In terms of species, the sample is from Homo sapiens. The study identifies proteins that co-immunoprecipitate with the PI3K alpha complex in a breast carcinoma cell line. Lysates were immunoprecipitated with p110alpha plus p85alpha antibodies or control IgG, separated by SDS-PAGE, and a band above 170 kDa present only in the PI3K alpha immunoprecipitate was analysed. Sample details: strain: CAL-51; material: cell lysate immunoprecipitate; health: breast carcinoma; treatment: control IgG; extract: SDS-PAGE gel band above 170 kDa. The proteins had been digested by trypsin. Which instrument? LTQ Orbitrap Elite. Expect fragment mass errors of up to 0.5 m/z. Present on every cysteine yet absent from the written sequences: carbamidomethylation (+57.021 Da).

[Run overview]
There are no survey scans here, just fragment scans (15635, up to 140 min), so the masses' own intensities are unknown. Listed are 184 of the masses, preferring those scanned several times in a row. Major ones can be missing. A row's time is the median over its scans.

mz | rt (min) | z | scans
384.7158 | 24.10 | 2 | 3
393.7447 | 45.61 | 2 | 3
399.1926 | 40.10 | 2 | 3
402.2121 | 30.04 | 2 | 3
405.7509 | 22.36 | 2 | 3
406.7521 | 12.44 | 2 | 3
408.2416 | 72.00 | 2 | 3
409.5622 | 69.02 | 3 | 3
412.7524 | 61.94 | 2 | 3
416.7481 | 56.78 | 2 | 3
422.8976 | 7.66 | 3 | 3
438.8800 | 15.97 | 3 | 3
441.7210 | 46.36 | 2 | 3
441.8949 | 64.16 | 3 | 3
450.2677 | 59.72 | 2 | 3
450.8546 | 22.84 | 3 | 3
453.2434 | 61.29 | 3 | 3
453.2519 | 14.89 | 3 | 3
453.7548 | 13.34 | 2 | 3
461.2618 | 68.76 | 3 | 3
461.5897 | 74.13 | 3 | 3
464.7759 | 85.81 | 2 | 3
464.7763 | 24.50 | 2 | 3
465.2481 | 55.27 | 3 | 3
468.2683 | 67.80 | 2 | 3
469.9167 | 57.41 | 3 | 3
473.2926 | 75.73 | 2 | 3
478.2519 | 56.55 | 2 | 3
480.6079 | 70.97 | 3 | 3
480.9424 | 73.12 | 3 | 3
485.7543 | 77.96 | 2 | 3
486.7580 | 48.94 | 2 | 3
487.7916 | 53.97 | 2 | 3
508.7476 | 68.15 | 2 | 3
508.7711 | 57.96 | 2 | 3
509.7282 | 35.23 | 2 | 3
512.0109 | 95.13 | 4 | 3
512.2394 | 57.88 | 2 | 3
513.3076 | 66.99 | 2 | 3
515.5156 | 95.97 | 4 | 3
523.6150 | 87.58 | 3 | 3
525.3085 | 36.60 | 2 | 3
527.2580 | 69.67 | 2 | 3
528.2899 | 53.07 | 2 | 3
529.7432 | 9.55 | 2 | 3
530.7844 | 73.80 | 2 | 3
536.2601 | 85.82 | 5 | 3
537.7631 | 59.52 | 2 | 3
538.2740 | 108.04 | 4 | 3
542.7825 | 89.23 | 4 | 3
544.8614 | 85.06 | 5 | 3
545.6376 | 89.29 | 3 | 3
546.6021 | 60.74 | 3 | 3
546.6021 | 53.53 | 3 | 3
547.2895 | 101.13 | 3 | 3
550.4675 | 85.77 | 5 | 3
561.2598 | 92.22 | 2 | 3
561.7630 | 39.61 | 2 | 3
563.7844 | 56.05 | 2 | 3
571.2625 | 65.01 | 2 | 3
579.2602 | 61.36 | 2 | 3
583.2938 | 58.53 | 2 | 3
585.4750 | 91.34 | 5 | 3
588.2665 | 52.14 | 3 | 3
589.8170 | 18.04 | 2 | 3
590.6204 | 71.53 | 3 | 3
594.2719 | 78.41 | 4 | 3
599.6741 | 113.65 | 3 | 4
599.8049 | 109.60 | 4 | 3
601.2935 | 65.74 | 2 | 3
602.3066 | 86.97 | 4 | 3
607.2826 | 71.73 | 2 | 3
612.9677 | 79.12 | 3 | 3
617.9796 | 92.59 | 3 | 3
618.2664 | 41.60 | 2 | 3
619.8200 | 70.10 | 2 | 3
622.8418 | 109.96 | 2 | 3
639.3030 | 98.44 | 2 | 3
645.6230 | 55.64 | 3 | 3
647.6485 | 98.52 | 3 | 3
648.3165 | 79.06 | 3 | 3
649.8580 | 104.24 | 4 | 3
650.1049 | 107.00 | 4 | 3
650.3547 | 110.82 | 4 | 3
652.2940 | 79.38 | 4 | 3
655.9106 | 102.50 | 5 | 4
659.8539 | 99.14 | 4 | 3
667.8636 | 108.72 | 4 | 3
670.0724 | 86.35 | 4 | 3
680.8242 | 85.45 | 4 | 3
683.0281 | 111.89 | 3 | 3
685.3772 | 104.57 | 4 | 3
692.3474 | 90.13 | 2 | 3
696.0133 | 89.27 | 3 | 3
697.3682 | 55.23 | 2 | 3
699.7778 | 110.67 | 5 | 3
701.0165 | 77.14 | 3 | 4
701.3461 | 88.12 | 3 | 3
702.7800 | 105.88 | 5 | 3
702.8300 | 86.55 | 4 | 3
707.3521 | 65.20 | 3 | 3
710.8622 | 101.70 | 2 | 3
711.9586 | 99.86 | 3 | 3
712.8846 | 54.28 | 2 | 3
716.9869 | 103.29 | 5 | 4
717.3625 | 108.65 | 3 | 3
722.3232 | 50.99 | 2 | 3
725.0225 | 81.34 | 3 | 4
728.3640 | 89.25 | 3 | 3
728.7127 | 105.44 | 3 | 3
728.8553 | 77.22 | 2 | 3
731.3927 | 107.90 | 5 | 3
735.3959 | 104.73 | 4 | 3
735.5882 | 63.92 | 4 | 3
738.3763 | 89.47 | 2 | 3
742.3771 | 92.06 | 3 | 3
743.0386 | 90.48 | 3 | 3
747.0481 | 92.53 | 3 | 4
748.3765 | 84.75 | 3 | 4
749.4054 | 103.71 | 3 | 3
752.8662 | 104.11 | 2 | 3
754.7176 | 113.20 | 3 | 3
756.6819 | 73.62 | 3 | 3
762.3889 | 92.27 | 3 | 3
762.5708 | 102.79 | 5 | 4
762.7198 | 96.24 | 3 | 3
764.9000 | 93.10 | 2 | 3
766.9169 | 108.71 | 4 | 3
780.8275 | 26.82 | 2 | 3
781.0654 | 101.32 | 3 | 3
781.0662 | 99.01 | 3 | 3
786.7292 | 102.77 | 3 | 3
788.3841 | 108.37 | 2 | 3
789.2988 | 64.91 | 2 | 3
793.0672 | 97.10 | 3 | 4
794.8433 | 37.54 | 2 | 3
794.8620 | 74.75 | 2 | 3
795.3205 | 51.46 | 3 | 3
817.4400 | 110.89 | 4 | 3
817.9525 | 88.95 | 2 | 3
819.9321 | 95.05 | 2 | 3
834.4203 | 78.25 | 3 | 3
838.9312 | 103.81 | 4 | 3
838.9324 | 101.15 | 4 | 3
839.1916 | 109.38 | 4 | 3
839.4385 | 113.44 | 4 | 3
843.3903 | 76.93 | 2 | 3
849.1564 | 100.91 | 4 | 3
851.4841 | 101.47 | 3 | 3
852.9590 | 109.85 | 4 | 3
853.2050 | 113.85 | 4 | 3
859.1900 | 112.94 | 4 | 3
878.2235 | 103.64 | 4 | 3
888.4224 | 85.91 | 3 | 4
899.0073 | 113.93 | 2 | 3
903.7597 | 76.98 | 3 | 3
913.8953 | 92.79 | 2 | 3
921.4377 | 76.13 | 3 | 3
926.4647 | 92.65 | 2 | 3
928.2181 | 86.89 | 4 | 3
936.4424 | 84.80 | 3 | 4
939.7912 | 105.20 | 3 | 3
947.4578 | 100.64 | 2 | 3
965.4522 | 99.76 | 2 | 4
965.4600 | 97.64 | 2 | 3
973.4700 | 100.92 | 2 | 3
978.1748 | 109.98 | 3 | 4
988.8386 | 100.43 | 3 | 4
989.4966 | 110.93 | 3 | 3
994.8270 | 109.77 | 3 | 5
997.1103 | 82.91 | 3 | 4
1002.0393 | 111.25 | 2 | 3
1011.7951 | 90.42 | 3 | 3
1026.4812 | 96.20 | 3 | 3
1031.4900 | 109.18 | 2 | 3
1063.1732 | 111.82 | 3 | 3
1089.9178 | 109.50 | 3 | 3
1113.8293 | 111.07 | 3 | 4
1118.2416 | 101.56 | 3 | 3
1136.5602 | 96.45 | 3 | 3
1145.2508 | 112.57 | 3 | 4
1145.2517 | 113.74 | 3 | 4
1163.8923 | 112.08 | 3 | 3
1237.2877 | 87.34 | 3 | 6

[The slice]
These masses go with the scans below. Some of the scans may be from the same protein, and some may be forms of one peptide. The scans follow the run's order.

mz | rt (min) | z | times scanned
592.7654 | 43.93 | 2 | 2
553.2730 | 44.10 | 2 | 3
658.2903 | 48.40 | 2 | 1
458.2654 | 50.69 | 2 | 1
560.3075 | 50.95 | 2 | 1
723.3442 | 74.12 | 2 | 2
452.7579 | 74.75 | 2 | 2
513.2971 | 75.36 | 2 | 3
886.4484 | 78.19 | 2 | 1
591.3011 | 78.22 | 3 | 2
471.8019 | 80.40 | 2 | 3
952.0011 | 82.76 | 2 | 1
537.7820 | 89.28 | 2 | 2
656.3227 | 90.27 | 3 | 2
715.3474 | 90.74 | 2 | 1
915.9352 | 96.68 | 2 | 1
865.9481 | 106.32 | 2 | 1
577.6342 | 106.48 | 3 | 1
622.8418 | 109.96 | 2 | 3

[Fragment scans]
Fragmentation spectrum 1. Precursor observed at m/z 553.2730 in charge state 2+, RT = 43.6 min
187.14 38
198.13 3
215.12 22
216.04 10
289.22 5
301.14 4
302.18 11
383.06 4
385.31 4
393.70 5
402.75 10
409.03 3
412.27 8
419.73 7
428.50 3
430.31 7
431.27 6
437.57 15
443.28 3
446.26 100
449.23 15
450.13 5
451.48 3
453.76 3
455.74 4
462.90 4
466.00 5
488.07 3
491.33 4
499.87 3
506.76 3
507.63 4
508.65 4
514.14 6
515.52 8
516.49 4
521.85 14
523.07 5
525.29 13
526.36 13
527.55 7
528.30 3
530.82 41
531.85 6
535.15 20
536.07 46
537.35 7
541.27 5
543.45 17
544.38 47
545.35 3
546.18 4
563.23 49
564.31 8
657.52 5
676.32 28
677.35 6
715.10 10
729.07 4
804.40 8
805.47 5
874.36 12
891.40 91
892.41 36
Fragment ions:
289.22: y2
449.23: y3
563.23: y4
676.32: y5
804.40: y6
402.75: y6 2+
891.40: y7
446.26: y7 2+
215.12: b2
302.18: b3
430.31: b4
543.45: b5
546.18: y4-NH3
874.36: y7-NH3
412.27: b4-H2O
525.29: b5-H2O
187.14: a2
544.38: parent-H2O 2+
450.13: y3 isotope
564.31: y4 isotope
677.35: y5 isotope
805.47: y6 isotope
892.41: y7 isotope
Assignment: TISQLNCNR 99%
Protein: Cortactin-binding protein 2 (CTTNBP2, Q8WZ74)

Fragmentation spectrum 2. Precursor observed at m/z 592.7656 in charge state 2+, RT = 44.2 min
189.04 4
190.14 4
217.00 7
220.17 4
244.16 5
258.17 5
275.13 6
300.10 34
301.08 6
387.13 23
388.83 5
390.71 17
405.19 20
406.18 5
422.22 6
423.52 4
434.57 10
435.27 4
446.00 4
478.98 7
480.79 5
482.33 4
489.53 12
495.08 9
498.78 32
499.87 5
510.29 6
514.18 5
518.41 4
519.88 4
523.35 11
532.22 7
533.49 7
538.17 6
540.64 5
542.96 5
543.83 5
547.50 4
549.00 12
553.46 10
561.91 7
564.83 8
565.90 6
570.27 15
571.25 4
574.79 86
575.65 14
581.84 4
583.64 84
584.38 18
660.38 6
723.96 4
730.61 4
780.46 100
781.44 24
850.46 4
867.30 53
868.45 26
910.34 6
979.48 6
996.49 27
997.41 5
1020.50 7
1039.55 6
Fragment ions:
275.13: y2
422.22: y3
523.35: y4
780.46: y6
390.71: y6 2+
867.30: y7
434.57: y7 2+
996.49: y8
498.78: y8 2+
189.04: b2
405.19: b4
910.34: b8
258.17: y2-NH3
850.46: y7-NH3
979.48: y8-NH3
300.10: b3-H2O
387.13: b4-H2O
1020.50: b9-H2O
583.64: parent-H2O 2+
406.18: b4 isotope
781.44: y6 isotope
868.45: y7 isotope
997.41: y8 isotope
Assignment: STESPCTFQK 99%
Protein: Cortactin-binding protein 2 (CTTNBP2, Q8WZ74)

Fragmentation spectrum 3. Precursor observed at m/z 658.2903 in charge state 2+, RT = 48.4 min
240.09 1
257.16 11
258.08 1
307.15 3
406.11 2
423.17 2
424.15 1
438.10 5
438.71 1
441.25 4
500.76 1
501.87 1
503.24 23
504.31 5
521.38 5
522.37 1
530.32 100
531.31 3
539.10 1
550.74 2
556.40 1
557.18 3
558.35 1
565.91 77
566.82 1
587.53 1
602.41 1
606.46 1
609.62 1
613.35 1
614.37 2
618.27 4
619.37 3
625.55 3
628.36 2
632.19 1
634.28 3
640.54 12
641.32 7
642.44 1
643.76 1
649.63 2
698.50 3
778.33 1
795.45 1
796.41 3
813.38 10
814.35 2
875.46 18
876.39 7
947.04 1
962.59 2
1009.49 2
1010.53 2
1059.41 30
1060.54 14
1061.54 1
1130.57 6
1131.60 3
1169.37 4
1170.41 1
Fragment ions:
307.15: y2
406.11: y3
503.24: y4
618.27: y5
875.46: y7
1059.41: y9
530.32: y9 2+
1130.57: y10
565.91: y10 2+
257.16: b3
441.25: b5
698.50: b7
813.38: b8
1009.49: b10
1169.37: b11
796.41: b8-NH3
504.31: y4 isotope
814.35: b8 isotope
876.39: y7 isotope
1010.53: b10 isotope
1060.54: y9 isotope
1131.60: y10 isotope
1170.41: b11 isotope
Assignment: GQAPSPCDPVCK 99%
Protein: Cortactin-binding protein 2 (CTTNBP2, Q8WZ74)

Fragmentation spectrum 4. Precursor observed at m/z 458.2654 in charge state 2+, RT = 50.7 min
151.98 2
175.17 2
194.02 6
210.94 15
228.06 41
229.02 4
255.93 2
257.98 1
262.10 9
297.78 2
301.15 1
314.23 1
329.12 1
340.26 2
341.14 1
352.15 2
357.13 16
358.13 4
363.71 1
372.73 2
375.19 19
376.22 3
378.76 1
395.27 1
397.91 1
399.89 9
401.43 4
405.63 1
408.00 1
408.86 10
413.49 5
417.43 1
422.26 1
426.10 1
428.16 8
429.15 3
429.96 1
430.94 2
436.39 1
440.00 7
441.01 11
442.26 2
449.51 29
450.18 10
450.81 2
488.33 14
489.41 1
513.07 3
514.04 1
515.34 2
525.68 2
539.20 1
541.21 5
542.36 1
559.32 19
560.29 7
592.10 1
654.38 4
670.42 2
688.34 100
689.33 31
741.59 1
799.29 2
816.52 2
Fragment ions:
175.17: y1
262.10: y2
375.19: y3
488.33: y4
559.32: y5
688.34: y6
816.52: y7
408.86: y7 2+
228.06: b2
357.13: b3
428.16: b4
541.21: b5
654.38: b6
399.89: y7-H2O 2+
210.94: b2-NH3
449.51: parent-H2O 2+
450.18: parent-NH3 2+
376.22: y3 isotope
429.15: b4 isotope
489.41: y4 isotope
542.36: b5 isotope
560.29: y5 isotope
689.33: y6 isotope
Assignment: VQEAILSR 99%
Protein: Cortactin-binding protein 2 (CTTNBP2, Q8WZ74)

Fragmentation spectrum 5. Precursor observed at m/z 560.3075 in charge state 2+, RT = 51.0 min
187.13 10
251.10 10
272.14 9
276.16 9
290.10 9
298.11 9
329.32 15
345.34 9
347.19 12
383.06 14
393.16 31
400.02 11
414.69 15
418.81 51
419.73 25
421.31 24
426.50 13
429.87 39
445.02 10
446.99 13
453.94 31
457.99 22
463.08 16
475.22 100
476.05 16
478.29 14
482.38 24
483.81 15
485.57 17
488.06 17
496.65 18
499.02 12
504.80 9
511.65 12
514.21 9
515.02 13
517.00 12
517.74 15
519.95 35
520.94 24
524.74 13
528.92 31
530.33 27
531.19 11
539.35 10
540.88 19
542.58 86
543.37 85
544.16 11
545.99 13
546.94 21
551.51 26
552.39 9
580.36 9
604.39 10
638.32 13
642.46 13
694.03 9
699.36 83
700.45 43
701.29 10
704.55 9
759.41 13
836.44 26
Fragment ions:
272.14: y2
482.38: y4
642.46: y5
699.36: y6
836.44: y7
418.81: y7 2+
475.22: y8 2+
421.31: b4
478.29: b5
638.32: b6
551.51: parent-H2O 2+
700.45: y6 isotope
Assignment: AVLHGCPLPR 99%
Protein: Cortactin-binding protein 2 (CTTNBP2, Q8WZ74)

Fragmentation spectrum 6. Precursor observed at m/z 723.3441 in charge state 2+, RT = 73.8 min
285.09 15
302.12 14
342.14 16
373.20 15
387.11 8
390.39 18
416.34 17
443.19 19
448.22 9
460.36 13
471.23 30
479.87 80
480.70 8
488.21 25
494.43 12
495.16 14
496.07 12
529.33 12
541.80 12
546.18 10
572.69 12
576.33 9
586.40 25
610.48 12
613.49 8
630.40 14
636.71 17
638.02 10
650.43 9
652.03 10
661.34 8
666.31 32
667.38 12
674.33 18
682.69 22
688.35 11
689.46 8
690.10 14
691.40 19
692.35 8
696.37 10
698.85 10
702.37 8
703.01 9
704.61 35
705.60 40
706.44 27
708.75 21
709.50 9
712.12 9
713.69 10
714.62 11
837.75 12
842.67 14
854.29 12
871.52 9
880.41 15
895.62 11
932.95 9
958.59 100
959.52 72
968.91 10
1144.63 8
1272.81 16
Fragment ions:
416.34: y3
529.33: y4
586.40: y5
958.59: y8
479.87: y8 2+
1144.63: y10
630.40: y11 2+
302.12: b2
488.21: b4
714.62: parent-H2O 2+
959.52: y8 isotope
Assignment: WDGEPM(ox)QGLLQR 99%
Protein: Cortactin-binding protein 2 (CTTNBP2, Q8WZ74)

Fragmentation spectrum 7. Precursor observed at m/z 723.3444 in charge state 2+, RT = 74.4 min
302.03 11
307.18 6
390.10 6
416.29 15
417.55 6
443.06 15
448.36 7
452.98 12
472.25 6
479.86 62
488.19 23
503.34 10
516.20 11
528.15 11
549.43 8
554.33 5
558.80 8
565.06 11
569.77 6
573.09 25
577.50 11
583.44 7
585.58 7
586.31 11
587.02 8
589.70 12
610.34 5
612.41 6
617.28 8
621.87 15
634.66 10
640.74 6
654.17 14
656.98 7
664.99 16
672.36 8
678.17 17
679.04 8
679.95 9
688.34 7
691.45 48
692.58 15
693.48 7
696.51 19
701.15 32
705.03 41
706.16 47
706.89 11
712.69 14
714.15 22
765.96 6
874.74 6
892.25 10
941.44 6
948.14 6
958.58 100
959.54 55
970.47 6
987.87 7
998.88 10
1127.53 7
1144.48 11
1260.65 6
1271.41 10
The same precursor as scan 6. The peaks in common include that scan's b2, b4, y3, y5, y8, y8 2+ and y10.
Fragment ions:
416.29: y3
586.31: y5
958.58: y8
479.86: y8 2+
1144.48: y10
573.09: y10 2+
302.03: b2
488.19: b4
1271.41: b11
941.44: y8-NH3
1127.53: y10-NH3
959.54: y8 isotope
Assignment: WDGEPM(ox)QGLLQR 99%
Protein: Cortactin-binding protein 2 (CTTNBP2, Q8WZ74)

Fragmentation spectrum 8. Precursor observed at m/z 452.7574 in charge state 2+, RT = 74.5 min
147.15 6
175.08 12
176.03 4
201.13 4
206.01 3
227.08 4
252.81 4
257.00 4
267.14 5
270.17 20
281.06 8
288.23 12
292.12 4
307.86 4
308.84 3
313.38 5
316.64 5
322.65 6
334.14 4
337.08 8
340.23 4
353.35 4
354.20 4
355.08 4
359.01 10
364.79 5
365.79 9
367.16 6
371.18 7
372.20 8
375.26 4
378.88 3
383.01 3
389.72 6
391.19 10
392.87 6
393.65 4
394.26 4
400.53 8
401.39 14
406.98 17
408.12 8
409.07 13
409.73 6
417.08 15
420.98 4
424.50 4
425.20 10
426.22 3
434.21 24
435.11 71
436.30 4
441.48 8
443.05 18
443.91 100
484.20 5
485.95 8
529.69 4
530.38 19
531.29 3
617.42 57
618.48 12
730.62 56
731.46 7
Fragment ions:
401.39: y3
530.38: y4
617.42: y5
730.62: y6
365.79: y6 2+
375.26: b4
270.17: b3-H2O
147.15: a2
175.08: b2 or y1
288.23: b3 or y2
443.91: parent-H2O 2+
531.29: y4 isotope
618.48: y5 isotope
731.46: y6 isotope
Assignment: SSLSELLR 99%
Protein: Cortactin-binding protein 2 (CTTNBP2, Q8WZ74)

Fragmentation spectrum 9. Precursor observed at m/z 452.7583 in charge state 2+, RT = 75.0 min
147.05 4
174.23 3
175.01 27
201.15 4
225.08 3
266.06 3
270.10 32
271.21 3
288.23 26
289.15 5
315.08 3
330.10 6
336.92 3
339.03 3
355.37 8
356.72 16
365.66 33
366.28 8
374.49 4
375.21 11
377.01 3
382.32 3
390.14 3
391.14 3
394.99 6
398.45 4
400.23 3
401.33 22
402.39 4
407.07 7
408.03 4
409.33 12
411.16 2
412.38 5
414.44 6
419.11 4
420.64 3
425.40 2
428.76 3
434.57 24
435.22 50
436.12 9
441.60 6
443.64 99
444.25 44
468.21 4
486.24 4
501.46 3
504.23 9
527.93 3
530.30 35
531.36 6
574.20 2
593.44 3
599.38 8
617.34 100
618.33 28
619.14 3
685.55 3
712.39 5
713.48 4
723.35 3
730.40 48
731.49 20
Same precursor as scan 8 and at about the same time. Shared peaks include that scan's b4, y3, y4, y5, y6 and y6 2+.
Fragment ions:
401.33: y3
530.30: y4
617.34: y5
730.40: y6
365.66: y6 2+
409.33: y7 2+
375.21: b4
504.23: b5
356.72: y6-H2O 2+
486.24: b5-H2O
147.05: a2
175.01: b2 or y1
270.10: b3-H2O or y2-H2O
288.23: y2 or b3
443.64: parent-H2O 2+
402.39: y3 isotope
531.36: y4 isotope
618.33: y5 isotope
731.49: y6 isotope
Assignment: SSLSELLR 99%
Protein: Cortactin-binding protein 2 (CTTNBP2, Q8WZ74)

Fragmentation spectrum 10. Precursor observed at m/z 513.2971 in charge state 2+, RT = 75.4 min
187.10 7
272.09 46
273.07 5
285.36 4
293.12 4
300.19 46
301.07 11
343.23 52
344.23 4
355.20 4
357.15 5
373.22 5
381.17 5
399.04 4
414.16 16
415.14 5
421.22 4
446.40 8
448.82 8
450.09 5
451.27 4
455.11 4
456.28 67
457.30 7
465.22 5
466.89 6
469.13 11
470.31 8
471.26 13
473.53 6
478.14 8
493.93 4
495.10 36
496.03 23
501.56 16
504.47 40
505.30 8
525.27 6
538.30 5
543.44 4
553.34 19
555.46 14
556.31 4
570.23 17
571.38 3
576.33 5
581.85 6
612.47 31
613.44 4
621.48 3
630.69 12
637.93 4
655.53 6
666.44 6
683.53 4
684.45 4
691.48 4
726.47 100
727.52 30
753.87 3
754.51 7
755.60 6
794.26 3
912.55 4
Fragment ions:
272.09: y2
343.23: y3
456.28: y4
555.46: y5
612.47: y6
726.47: y7
912.55: y8
300.19: b2
414.16: b3
471.26: b4
570.23: b5
683.53: b6
754.51: b7
538.30: y5-NH3
553.34: b5-NH3
666.44: b6-NH3
504.47: parent-H2O 2+
415.14: b3 isotope
457.30: y4 isotope
556.31: y5 isotope
571.38: b5 isotope
613.44: y6 isotope
727.52: y7 isotope
Assignment: LWNGVIAPR 99%
Protein: Cortactin-binding protein 2 (CTTNBP2, Q8WZ74)

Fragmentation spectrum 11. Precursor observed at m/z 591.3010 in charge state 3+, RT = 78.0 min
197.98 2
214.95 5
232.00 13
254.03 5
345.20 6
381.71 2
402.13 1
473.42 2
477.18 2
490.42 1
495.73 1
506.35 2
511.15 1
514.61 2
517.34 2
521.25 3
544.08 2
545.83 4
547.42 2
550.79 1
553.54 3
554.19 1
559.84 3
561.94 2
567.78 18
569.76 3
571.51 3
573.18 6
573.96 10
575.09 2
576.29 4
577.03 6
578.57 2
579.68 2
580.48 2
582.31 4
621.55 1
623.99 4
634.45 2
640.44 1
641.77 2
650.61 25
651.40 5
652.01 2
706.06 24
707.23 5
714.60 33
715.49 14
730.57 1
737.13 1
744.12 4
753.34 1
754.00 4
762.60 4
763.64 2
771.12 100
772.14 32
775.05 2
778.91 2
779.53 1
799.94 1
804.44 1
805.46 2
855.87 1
Fragment ions:
650.61: y11 2+
714.60: y12 2+
771.12: y13 2+
567.78: y14 3+
232.00: b2
345.20: b3
473.42: b4
Assignment: ACLQGSDLLVQQHFR 99%
Protein: Cortactin-binding protein 2 (CTTNBP2, Q8WZ74)

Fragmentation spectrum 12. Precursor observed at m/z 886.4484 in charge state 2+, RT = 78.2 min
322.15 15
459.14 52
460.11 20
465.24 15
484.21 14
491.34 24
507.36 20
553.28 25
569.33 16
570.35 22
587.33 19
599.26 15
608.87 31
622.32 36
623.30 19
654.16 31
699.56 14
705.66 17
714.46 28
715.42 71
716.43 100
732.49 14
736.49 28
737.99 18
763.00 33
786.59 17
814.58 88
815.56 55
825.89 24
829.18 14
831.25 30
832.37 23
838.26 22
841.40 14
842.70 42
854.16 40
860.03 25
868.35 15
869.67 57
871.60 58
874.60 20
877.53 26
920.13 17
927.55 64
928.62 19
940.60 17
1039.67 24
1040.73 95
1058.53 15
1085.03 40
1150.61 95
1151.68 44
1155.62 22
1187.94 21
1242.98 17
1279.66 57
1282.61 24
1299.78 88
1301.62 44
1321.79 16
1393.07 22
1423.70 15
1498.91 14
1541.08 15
Fragment ions:
322.15: y2
459.14: y3
587.33: y4
715.42: y5
814.58: y6
927.55: y7
1040.73: y8
1155.62: y9
622.32: y10 2+
1299.78: y11
1541.08: y13
732.49: b7
569.33: y4-H2O
570.35: y4-NH3
599.26: b6-H2O
940.60: b9-H2O
1039.67: b10-H2O
714.46: y12 2+ or b7-H2O
877.53: parent-H2O 2+
460.11: y3 isotope
815.56: y6 isotope
928.62: y7 isotope
Assignment: ACLQGSDLLVQQHFR 99%
Protein: Cortactin-binding protein 2 (CTTNBP2, Q8WZ74)

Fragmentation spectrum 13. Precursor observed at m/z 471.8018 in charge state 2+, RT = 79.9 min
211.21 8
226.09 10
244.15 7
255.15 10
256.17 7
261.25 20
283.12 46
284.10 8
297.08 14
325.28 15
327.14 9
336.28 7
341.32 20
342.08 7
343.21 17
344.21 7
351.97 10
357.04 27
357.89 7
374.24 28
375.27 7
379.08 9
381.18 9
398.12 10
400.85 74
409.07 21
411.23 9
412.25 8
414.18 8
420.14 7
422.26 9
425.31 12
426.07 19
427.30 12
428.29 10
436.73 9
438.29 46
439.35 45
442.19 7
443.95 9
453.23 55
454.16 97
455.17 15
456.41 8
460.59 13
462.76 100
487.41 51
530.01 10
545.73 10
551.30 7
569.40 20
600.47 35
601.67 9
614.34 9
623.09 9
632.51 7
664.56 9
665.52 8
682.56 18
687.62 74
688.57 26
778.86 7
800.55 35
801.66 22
Fragment ions:
261.25: y2
374.24: y3
487.41: y4
600.47: y5
687.62: y6
800.55: y7
400.85: y7 2+
343.21: b4
569.40: b6
682.56: b7
325.28: b4-H2O
438.29: b5-H2O
551.30: b6-H2O
664.56: b7-H2O
462.76: parent-H2O 2+
375.27: y3 isotope
601.67: y5 isotope
688.57: y6 isotope
801.66: y7 isotope
Assignment: AALSILLNK 99%
Protein: Cortactin-binding protein 2 (CTTNBP2, Q8WZ74)

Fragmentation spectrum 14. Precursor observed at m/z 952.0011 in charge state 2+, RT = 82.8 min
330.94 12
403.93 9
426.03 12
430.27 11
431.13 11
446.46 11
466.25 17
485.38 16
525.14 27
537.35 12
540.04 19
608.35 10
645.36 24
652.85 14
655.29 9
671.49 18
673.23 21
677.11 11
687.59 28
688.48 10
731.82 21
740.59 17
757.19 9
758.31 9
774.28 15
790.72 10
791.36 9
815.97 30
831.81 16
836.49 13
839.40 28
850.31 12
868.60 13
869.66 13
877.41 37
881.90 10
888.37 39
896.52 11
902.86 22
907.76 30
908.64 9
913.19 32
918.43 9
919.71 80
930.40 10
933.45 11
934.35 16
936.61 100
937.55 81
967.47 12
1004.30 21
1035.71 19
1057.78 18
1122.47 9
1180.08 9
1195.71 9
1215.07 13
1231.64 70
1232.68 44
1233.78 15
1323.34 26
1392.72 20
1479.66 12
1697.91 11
Fragment ions:
446.46: y4
645.36: y6
936.61: y9
1035.71: y10
1231.64: y12
671.49: b5
839.40: y8 or a7
1232.68: y12 isotope
Assignment: YFLSCPVVPGHAQVTVK picked at isotope +1 85%
Protein: Cortactin-binding protein 2 (CTTNBP2, Q8WZ74)

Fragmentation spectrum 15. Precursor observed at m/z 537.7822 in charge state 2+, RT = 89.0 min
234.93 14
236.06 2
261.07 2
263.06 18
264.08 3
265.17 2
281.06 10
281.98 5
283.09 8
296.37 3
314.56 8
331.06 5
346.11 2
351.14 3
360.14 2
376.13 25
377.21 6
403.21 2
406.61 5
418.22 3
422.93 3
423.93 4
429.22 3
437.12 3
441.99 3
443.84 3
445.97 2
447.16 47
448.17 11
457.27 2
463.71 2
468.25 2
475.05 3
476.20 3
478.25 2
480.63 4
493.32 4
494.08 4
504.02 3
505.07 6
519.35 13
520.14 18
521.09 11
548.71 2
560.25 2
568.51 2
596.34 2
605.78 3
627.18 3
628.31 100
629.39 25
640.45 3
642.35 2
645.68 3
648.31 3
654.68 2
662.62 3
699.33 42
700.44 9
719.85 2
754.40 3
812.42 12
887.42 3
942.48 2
Fragment ions:
418.22: y3
628.31: y5
314.56: y5 2+
699.33: y6
812.42: y7
263.06: b2
376.13: b3
447.16: b4
942.48: y8-NH3
429.22: b4-H2O
234.93: a2
377.21: b3 isotope
448.17: b4 isotope
629.39: y5 isotope
700.44: y6 isotope
Assignment: DFLAPLENR 95%
Protein: Cortactin-binding protein 2 (CTTNBP2, Q8WZ74)

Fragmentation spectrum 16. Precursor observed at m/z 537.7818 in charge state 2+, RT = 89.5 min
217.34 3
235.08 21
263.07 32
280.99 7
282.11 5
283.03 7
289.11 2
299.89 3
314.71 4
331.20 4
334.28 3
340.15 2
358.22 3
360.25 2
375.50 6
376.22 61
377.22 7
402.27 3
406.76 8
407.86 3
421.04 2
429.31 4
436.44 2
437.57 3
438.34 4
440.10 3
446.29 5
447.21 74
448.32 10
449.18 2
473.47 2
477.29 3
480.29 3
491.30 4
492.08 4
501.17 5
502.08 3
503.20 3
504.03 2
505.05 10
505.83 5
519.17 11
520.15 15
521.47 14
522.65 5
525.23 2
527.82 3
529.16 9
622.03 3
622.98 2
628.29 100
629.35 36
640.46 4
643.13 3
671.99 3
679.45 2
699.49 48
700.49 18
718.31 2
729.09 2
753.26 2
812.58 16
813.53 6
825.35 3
The same precursor as scan 15. The peaks in common include that scan's b2, b3, b4, y5, y6 and y7.
Fragment ions:
289.11: y2
628.29: y5
699.49: y6
812.58: y7
263.07: b2
376.22: b3
447.21: b4
358.22: b3-H2O
429.31: b4-H2O
235.08: a2
377.22: b3 isotope
448.32: b4 isotope
629.35: y5 isotope
700.49: y6 isotope
813.53: y7 isotope
Assignment: DFLAPLENR 98%
Protein: Cortactin-binding protein 2 (CTTNBP2, Q8WZ74)

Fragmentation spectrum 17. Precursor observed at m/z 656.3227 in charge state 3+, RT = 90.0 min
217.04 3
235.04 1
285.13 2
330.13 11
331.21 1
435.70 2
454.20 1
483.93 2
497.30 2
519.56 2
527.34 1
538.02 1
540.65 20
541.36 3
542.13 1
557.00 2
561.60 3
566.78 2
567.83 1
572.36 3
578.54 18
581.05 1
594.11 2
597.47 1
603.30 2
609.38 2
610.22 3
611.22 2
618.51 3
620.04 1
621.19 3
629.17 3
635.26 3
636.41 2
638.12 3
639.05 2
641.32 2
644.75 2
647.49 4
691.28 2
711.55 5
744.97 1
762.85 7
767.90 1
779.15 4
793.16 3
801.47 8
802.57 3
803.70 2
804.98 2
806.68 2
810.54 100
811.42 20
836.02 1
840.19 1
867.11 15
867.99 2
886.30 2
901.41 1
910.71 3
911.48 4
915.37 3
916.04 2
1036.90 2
Fragment ions:
497.30: y9 2+
561.60: y10 2+
618.51: y11 2+
711.55: y12 2+
810.54: y14 2+
540.65: y14 3+
867.11: y15 2+
578.54: y15 3+
801.47: y14-H2O 2+
217.04: b2-H2O
330.13: b3-H2O
Assignment: FSLPTWNKPDLSTEGM(ox)K 99%
Protein: Cortactin-binding protein 2 (CTTNBP2, Q8WZ74)

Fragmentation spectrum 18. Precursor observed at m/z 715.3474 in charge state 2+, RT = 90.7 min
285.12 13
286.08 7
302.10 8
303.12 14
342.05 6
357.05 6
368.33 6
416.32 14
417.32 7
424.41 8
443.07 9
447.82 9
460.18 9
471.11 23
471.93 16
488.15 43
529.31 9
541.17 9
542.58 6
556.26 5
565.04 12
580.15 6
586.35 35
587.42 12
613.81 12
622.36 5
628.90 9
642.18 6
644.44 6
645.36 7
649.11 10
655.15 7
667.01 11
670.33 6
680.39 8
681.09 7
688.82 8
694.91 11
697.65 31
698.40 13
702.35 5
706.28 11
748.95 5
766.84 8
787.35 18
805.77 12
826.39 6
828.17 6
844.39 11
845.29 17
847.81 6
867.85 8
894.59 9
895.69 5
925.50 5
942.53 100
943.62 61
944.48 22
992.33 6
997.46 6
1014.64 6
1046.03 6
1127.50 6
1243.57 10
Compared with scan 6, the neutral mass is about 15.99 Da lighter. The peaks in common include scan 6's b2, b4, y3, y4 and y5. Shifted by that mass, divided by the ion's charge: scan 6's y8 to 942.53, y11 2+ to 622.36.
Fragment ions:
303.12: y2
416.32: y3
529.31: y4
586.35: y5
942.53: y8
565.04: y10 2+
1243.57: y11
622.36: y11 2+
302.10: b2
488.15: b4
844.39: b7
1127.50: b10
925.50: y8-NH3
342.05: b3-NH3
826.39: b7-H2O
997.46: b9-NH3
460.18: a4
285.12: y2-H2O or b2-NH3
706.28: parent-H2O 2+
587.42: y5 isotope
943.62: y8 isotope
Assignment: WDGEPMQGLLQR 99%
Protein: Cortactin-binding protein 2 (CTTNBP2, Q8WZ74)

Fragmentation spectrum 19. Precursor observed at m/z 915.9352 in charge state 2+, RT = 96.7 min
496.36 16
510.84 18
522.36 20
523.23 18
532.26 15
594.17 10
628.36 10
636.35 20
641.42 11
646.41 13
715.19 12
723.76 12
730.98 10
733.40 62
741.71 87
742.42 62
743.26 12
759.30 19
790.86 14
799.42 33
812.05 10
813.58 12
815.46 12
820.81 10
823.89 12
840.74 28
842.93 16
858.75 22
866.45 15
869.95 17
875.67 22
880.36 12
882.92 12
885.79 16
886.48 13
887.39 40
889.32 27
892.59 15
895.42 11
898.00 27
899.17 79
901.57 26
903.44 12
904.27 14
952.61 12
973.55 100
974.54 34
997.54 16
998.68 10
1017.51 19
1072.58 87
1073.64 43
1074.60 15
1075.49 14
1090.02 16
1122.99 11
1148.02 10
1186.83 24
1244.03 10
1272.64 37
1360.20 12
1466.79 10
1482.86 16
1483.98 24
Fragment ions:
522.36: y4
636.35: y5
799.42: y6
886.48: y7
973.55: y8
1072.58: y9
1272.64: y11
1482.86: y13
815.46: y14 2+
887.39: y16 2+
646.41: b7
628.36: b7-H2O
974.54: y8 isotope
1073.64: y9 isotope
Assignment: GGSFPLSIVSSYNTCNK 99%
Protein: Cortactin-binding protein 2 (CTTNBP2, Q8WZ74)

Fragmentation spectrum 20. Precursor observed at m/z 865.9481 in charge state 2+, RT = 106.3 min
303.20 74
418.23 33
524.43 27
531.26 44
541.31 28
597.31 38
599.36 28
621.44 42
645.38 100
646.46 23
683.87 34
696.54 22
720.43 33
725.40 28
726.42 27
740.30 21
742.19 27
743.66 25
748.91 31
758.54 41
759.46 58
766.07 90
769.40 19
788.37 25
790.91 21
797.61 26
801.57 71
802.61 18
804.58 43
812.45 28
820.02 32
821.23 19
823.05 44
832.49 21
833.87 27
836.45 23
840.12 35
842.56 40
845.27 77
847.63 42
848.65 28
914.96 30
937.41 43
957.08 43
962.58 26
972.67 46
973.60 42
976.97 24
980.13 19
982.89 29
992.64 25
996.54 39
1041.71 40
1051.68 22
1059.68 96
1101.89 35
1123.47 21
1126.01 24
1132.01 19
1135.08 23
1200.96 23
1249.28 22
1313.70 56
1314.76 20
Fragment ions:
303.20: y2
418.23: y3
531.26: y4
645.38: y5
758.54: y6
972.67: y8
1059.68: y9
766.07: y13 2+
759.46: b7
1313.70: b12
541.31: b5-H2O
646.46: y5 isotope
1314.76: b12 isotope
Assignment: SLENDLSLTLNLDQR 99%
Protein: Cortactin-binding protein 2 (CTTNBP2, Q8WZ74)

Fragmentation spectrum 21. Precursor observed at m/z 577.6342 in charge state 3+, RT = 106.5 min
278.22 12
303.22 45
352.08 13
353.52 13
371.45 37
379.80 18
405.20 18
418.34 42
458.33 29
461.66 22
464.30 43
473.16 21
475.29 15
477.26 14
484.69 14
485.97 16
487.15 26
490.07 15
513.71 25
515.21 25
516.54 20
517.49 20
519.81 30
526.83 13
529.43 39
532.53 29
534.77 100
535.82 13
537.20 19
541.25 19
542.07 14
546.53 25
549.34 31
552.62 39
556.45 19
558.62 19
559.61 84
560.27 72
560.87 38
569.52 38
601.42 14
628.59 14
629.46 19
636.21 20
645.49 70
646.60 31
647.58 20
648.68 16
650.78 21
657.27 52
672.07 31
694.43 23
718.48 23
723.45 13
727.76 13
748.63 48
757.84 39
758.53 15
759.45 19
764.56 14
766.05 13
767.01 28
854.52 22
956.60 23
Same neutral mass as scan 20, in a different charge state and at about the same time. Shared peaks include scan 20's b7, y2, y3, y5, y6 and y13 2+.
Fragment ions:
303.22: y2
418.34: y3
645.49: y5
758.53: y6
766.05: y13 2+
759.45: b7
657.27: b12 2+
541.25: b5-H2O
371.45: b7-H2O 2+
646.60: y5 isotope
Assignment: SLENDLSLTLNLDQR 99%
Protein: Cortactin-binding protein 2 (CTTNBP2, Q8WZ74)

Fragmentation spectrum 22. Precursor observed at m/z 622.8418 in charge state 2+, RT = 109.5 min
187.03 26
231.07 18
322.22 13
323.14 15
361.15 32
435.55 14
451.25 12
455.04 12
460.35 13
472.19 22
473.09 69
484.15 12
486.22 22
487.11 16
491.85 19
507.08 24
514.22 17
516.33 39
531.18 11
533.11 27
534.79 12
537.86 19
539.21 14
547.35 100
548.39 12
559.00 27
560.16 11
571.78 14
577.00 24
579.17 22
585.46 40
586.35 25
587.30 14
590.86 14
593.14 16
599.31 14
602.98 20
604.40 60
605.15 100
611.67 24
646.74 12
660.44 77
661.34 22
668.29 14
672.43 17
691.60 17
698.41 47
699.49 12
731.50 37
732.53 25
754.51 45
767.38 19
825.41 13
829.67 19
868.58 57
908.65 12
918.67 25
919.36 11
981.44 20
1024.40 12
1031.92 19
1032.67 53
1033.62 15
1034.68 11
Fragment ions:
361.15: y2
460.35: y3
547.35: y4
660.44: y5
731.50: y6
1032.67: y8
514.22: b4
585.46: b5
698.41: b6
767.38: b7-H2O
486.22: a4
548.39: y4 isotope
661.34: y5 isotope
699.49: b6 isotope
1033.62: y8 isotope
Assignment: IVDWALSVWR 99%
Protein: Cortactin-binding protein 2 (CTTNBP2, Q8WZ74)

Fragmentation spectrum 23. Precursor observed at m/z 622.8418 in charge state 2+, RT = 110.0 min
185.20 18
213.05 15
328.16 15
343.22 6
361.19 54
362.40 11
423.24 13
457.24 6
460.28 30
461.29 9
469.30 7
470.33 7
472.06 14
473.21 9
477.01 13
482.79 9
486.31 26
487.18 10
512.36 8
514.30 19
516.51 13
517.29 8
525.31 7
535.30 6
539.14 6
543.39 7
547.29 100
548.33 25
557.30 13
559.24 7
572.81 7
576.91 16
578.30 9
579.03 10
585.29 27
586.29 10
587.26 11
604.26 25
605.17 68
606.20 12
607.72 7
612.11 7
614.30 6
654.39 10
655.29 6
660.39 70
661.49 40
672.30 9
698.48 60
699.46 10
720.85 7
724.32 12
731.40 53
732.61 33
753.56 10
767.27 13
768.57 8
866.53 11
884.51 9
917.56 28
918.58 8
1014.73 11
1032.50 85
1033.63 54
Same precursor as scan 22 and at about the same time. Recurring here: that scan's b5, b6, y2, y3, y4, y5, y6 and y8.
Fragment ions:
361.19: y2
460.28: y3
547.29: y4
660.39: y5
731.40: y6
917.56: y7
1032.50: y8
213.05: b2
328.16: b3
514.30: b4
585.29: b5
698.48: b6
884.51: b8
343.22: y2-H2O
866.53: b8-H2O
185.20: a2
486.31: a4
557.30: a5 or y9-H2O 2+
461.29: y3 isotope
548.33: y4 isotope
586.29: b5 isotope
661.49: y5 isotope
699.46: b6 isotope
918.58: y7 isotope
1033.63: y8 isotope
Assignment: IVDWALSVWR 99%
Protein: Cortactin-binding protein 2 (CTTNBP2, Q8WZ74)

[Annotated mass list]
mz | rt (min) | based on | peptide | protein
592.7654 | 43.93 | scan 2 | STESPCTFQK | CTTNBP2
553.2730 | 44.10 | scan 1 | TISQLNCNR | CTTNBP2
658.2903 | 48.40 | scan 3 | GQAPSPCDPVCK | CTTNBP2
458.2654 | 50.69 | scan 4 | VQEAILSR | CTTNBP2
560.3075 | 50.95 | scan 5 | AVLHGCPLPR | CTTNBP2
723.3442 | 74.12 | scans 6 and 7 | WDGEPM(ox)QGLLQR | CTTNBP2
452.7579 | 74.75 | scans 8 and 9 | SSLSELLR | CTTNBP2
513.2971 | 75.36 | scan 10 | LWNGVIAPR | CTTNBP2
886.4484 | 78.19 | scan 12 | ACLQGSDLLVQQHFR | CTTNBP2
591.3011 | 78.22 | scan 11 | ACLQGSDLLVQQHFR | CTTNBP2
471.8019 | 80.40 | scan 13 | AALSILLNK | CTTNBP2
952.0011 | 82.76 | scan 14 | YFLSCPVVPGHAQVTVK picked at isotope +1 | CTTNBP2
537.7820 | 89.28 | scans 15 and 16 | DFLAPLENR | CTTNBP2
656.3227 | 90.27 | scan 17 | FSLPTWNKPDLSTEGM(ox)K | CTTNBP2
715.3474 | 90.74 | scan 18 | WDGEPMQGLLQR | CTTNBP2
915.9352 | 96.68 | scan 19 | GGSFPLSIVSSYNTCNK | CTTNBP2
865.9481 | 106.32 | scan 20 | SLENDLSLTLNLDQR | CTTNBP2
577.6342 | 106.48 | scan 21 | SLENDLSLTLNLDQR | CTTNBP2
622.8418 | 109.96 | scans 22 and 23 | IVDWALSVWR | CTTNBP2

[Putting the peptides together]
- Scans 1, 2, 3, 4, 5, 6, 7, 8, 9, 10, 11, 12, 13, 14, 15, 16, 17, 18, 19, 20, 21, 22 and 23: 16 peptides of Cortactin-binding protein 2 (CTTNBP2, Q8WZ74). These scans cover residues 1203-1229, 1252-1266, 1272-1283, 1295-1316, 1336-1352, 1357-1373, 1401-1419, 1431-1447, 1469-1485, 1488-1496 and 1505-1519 of its 1663 residues.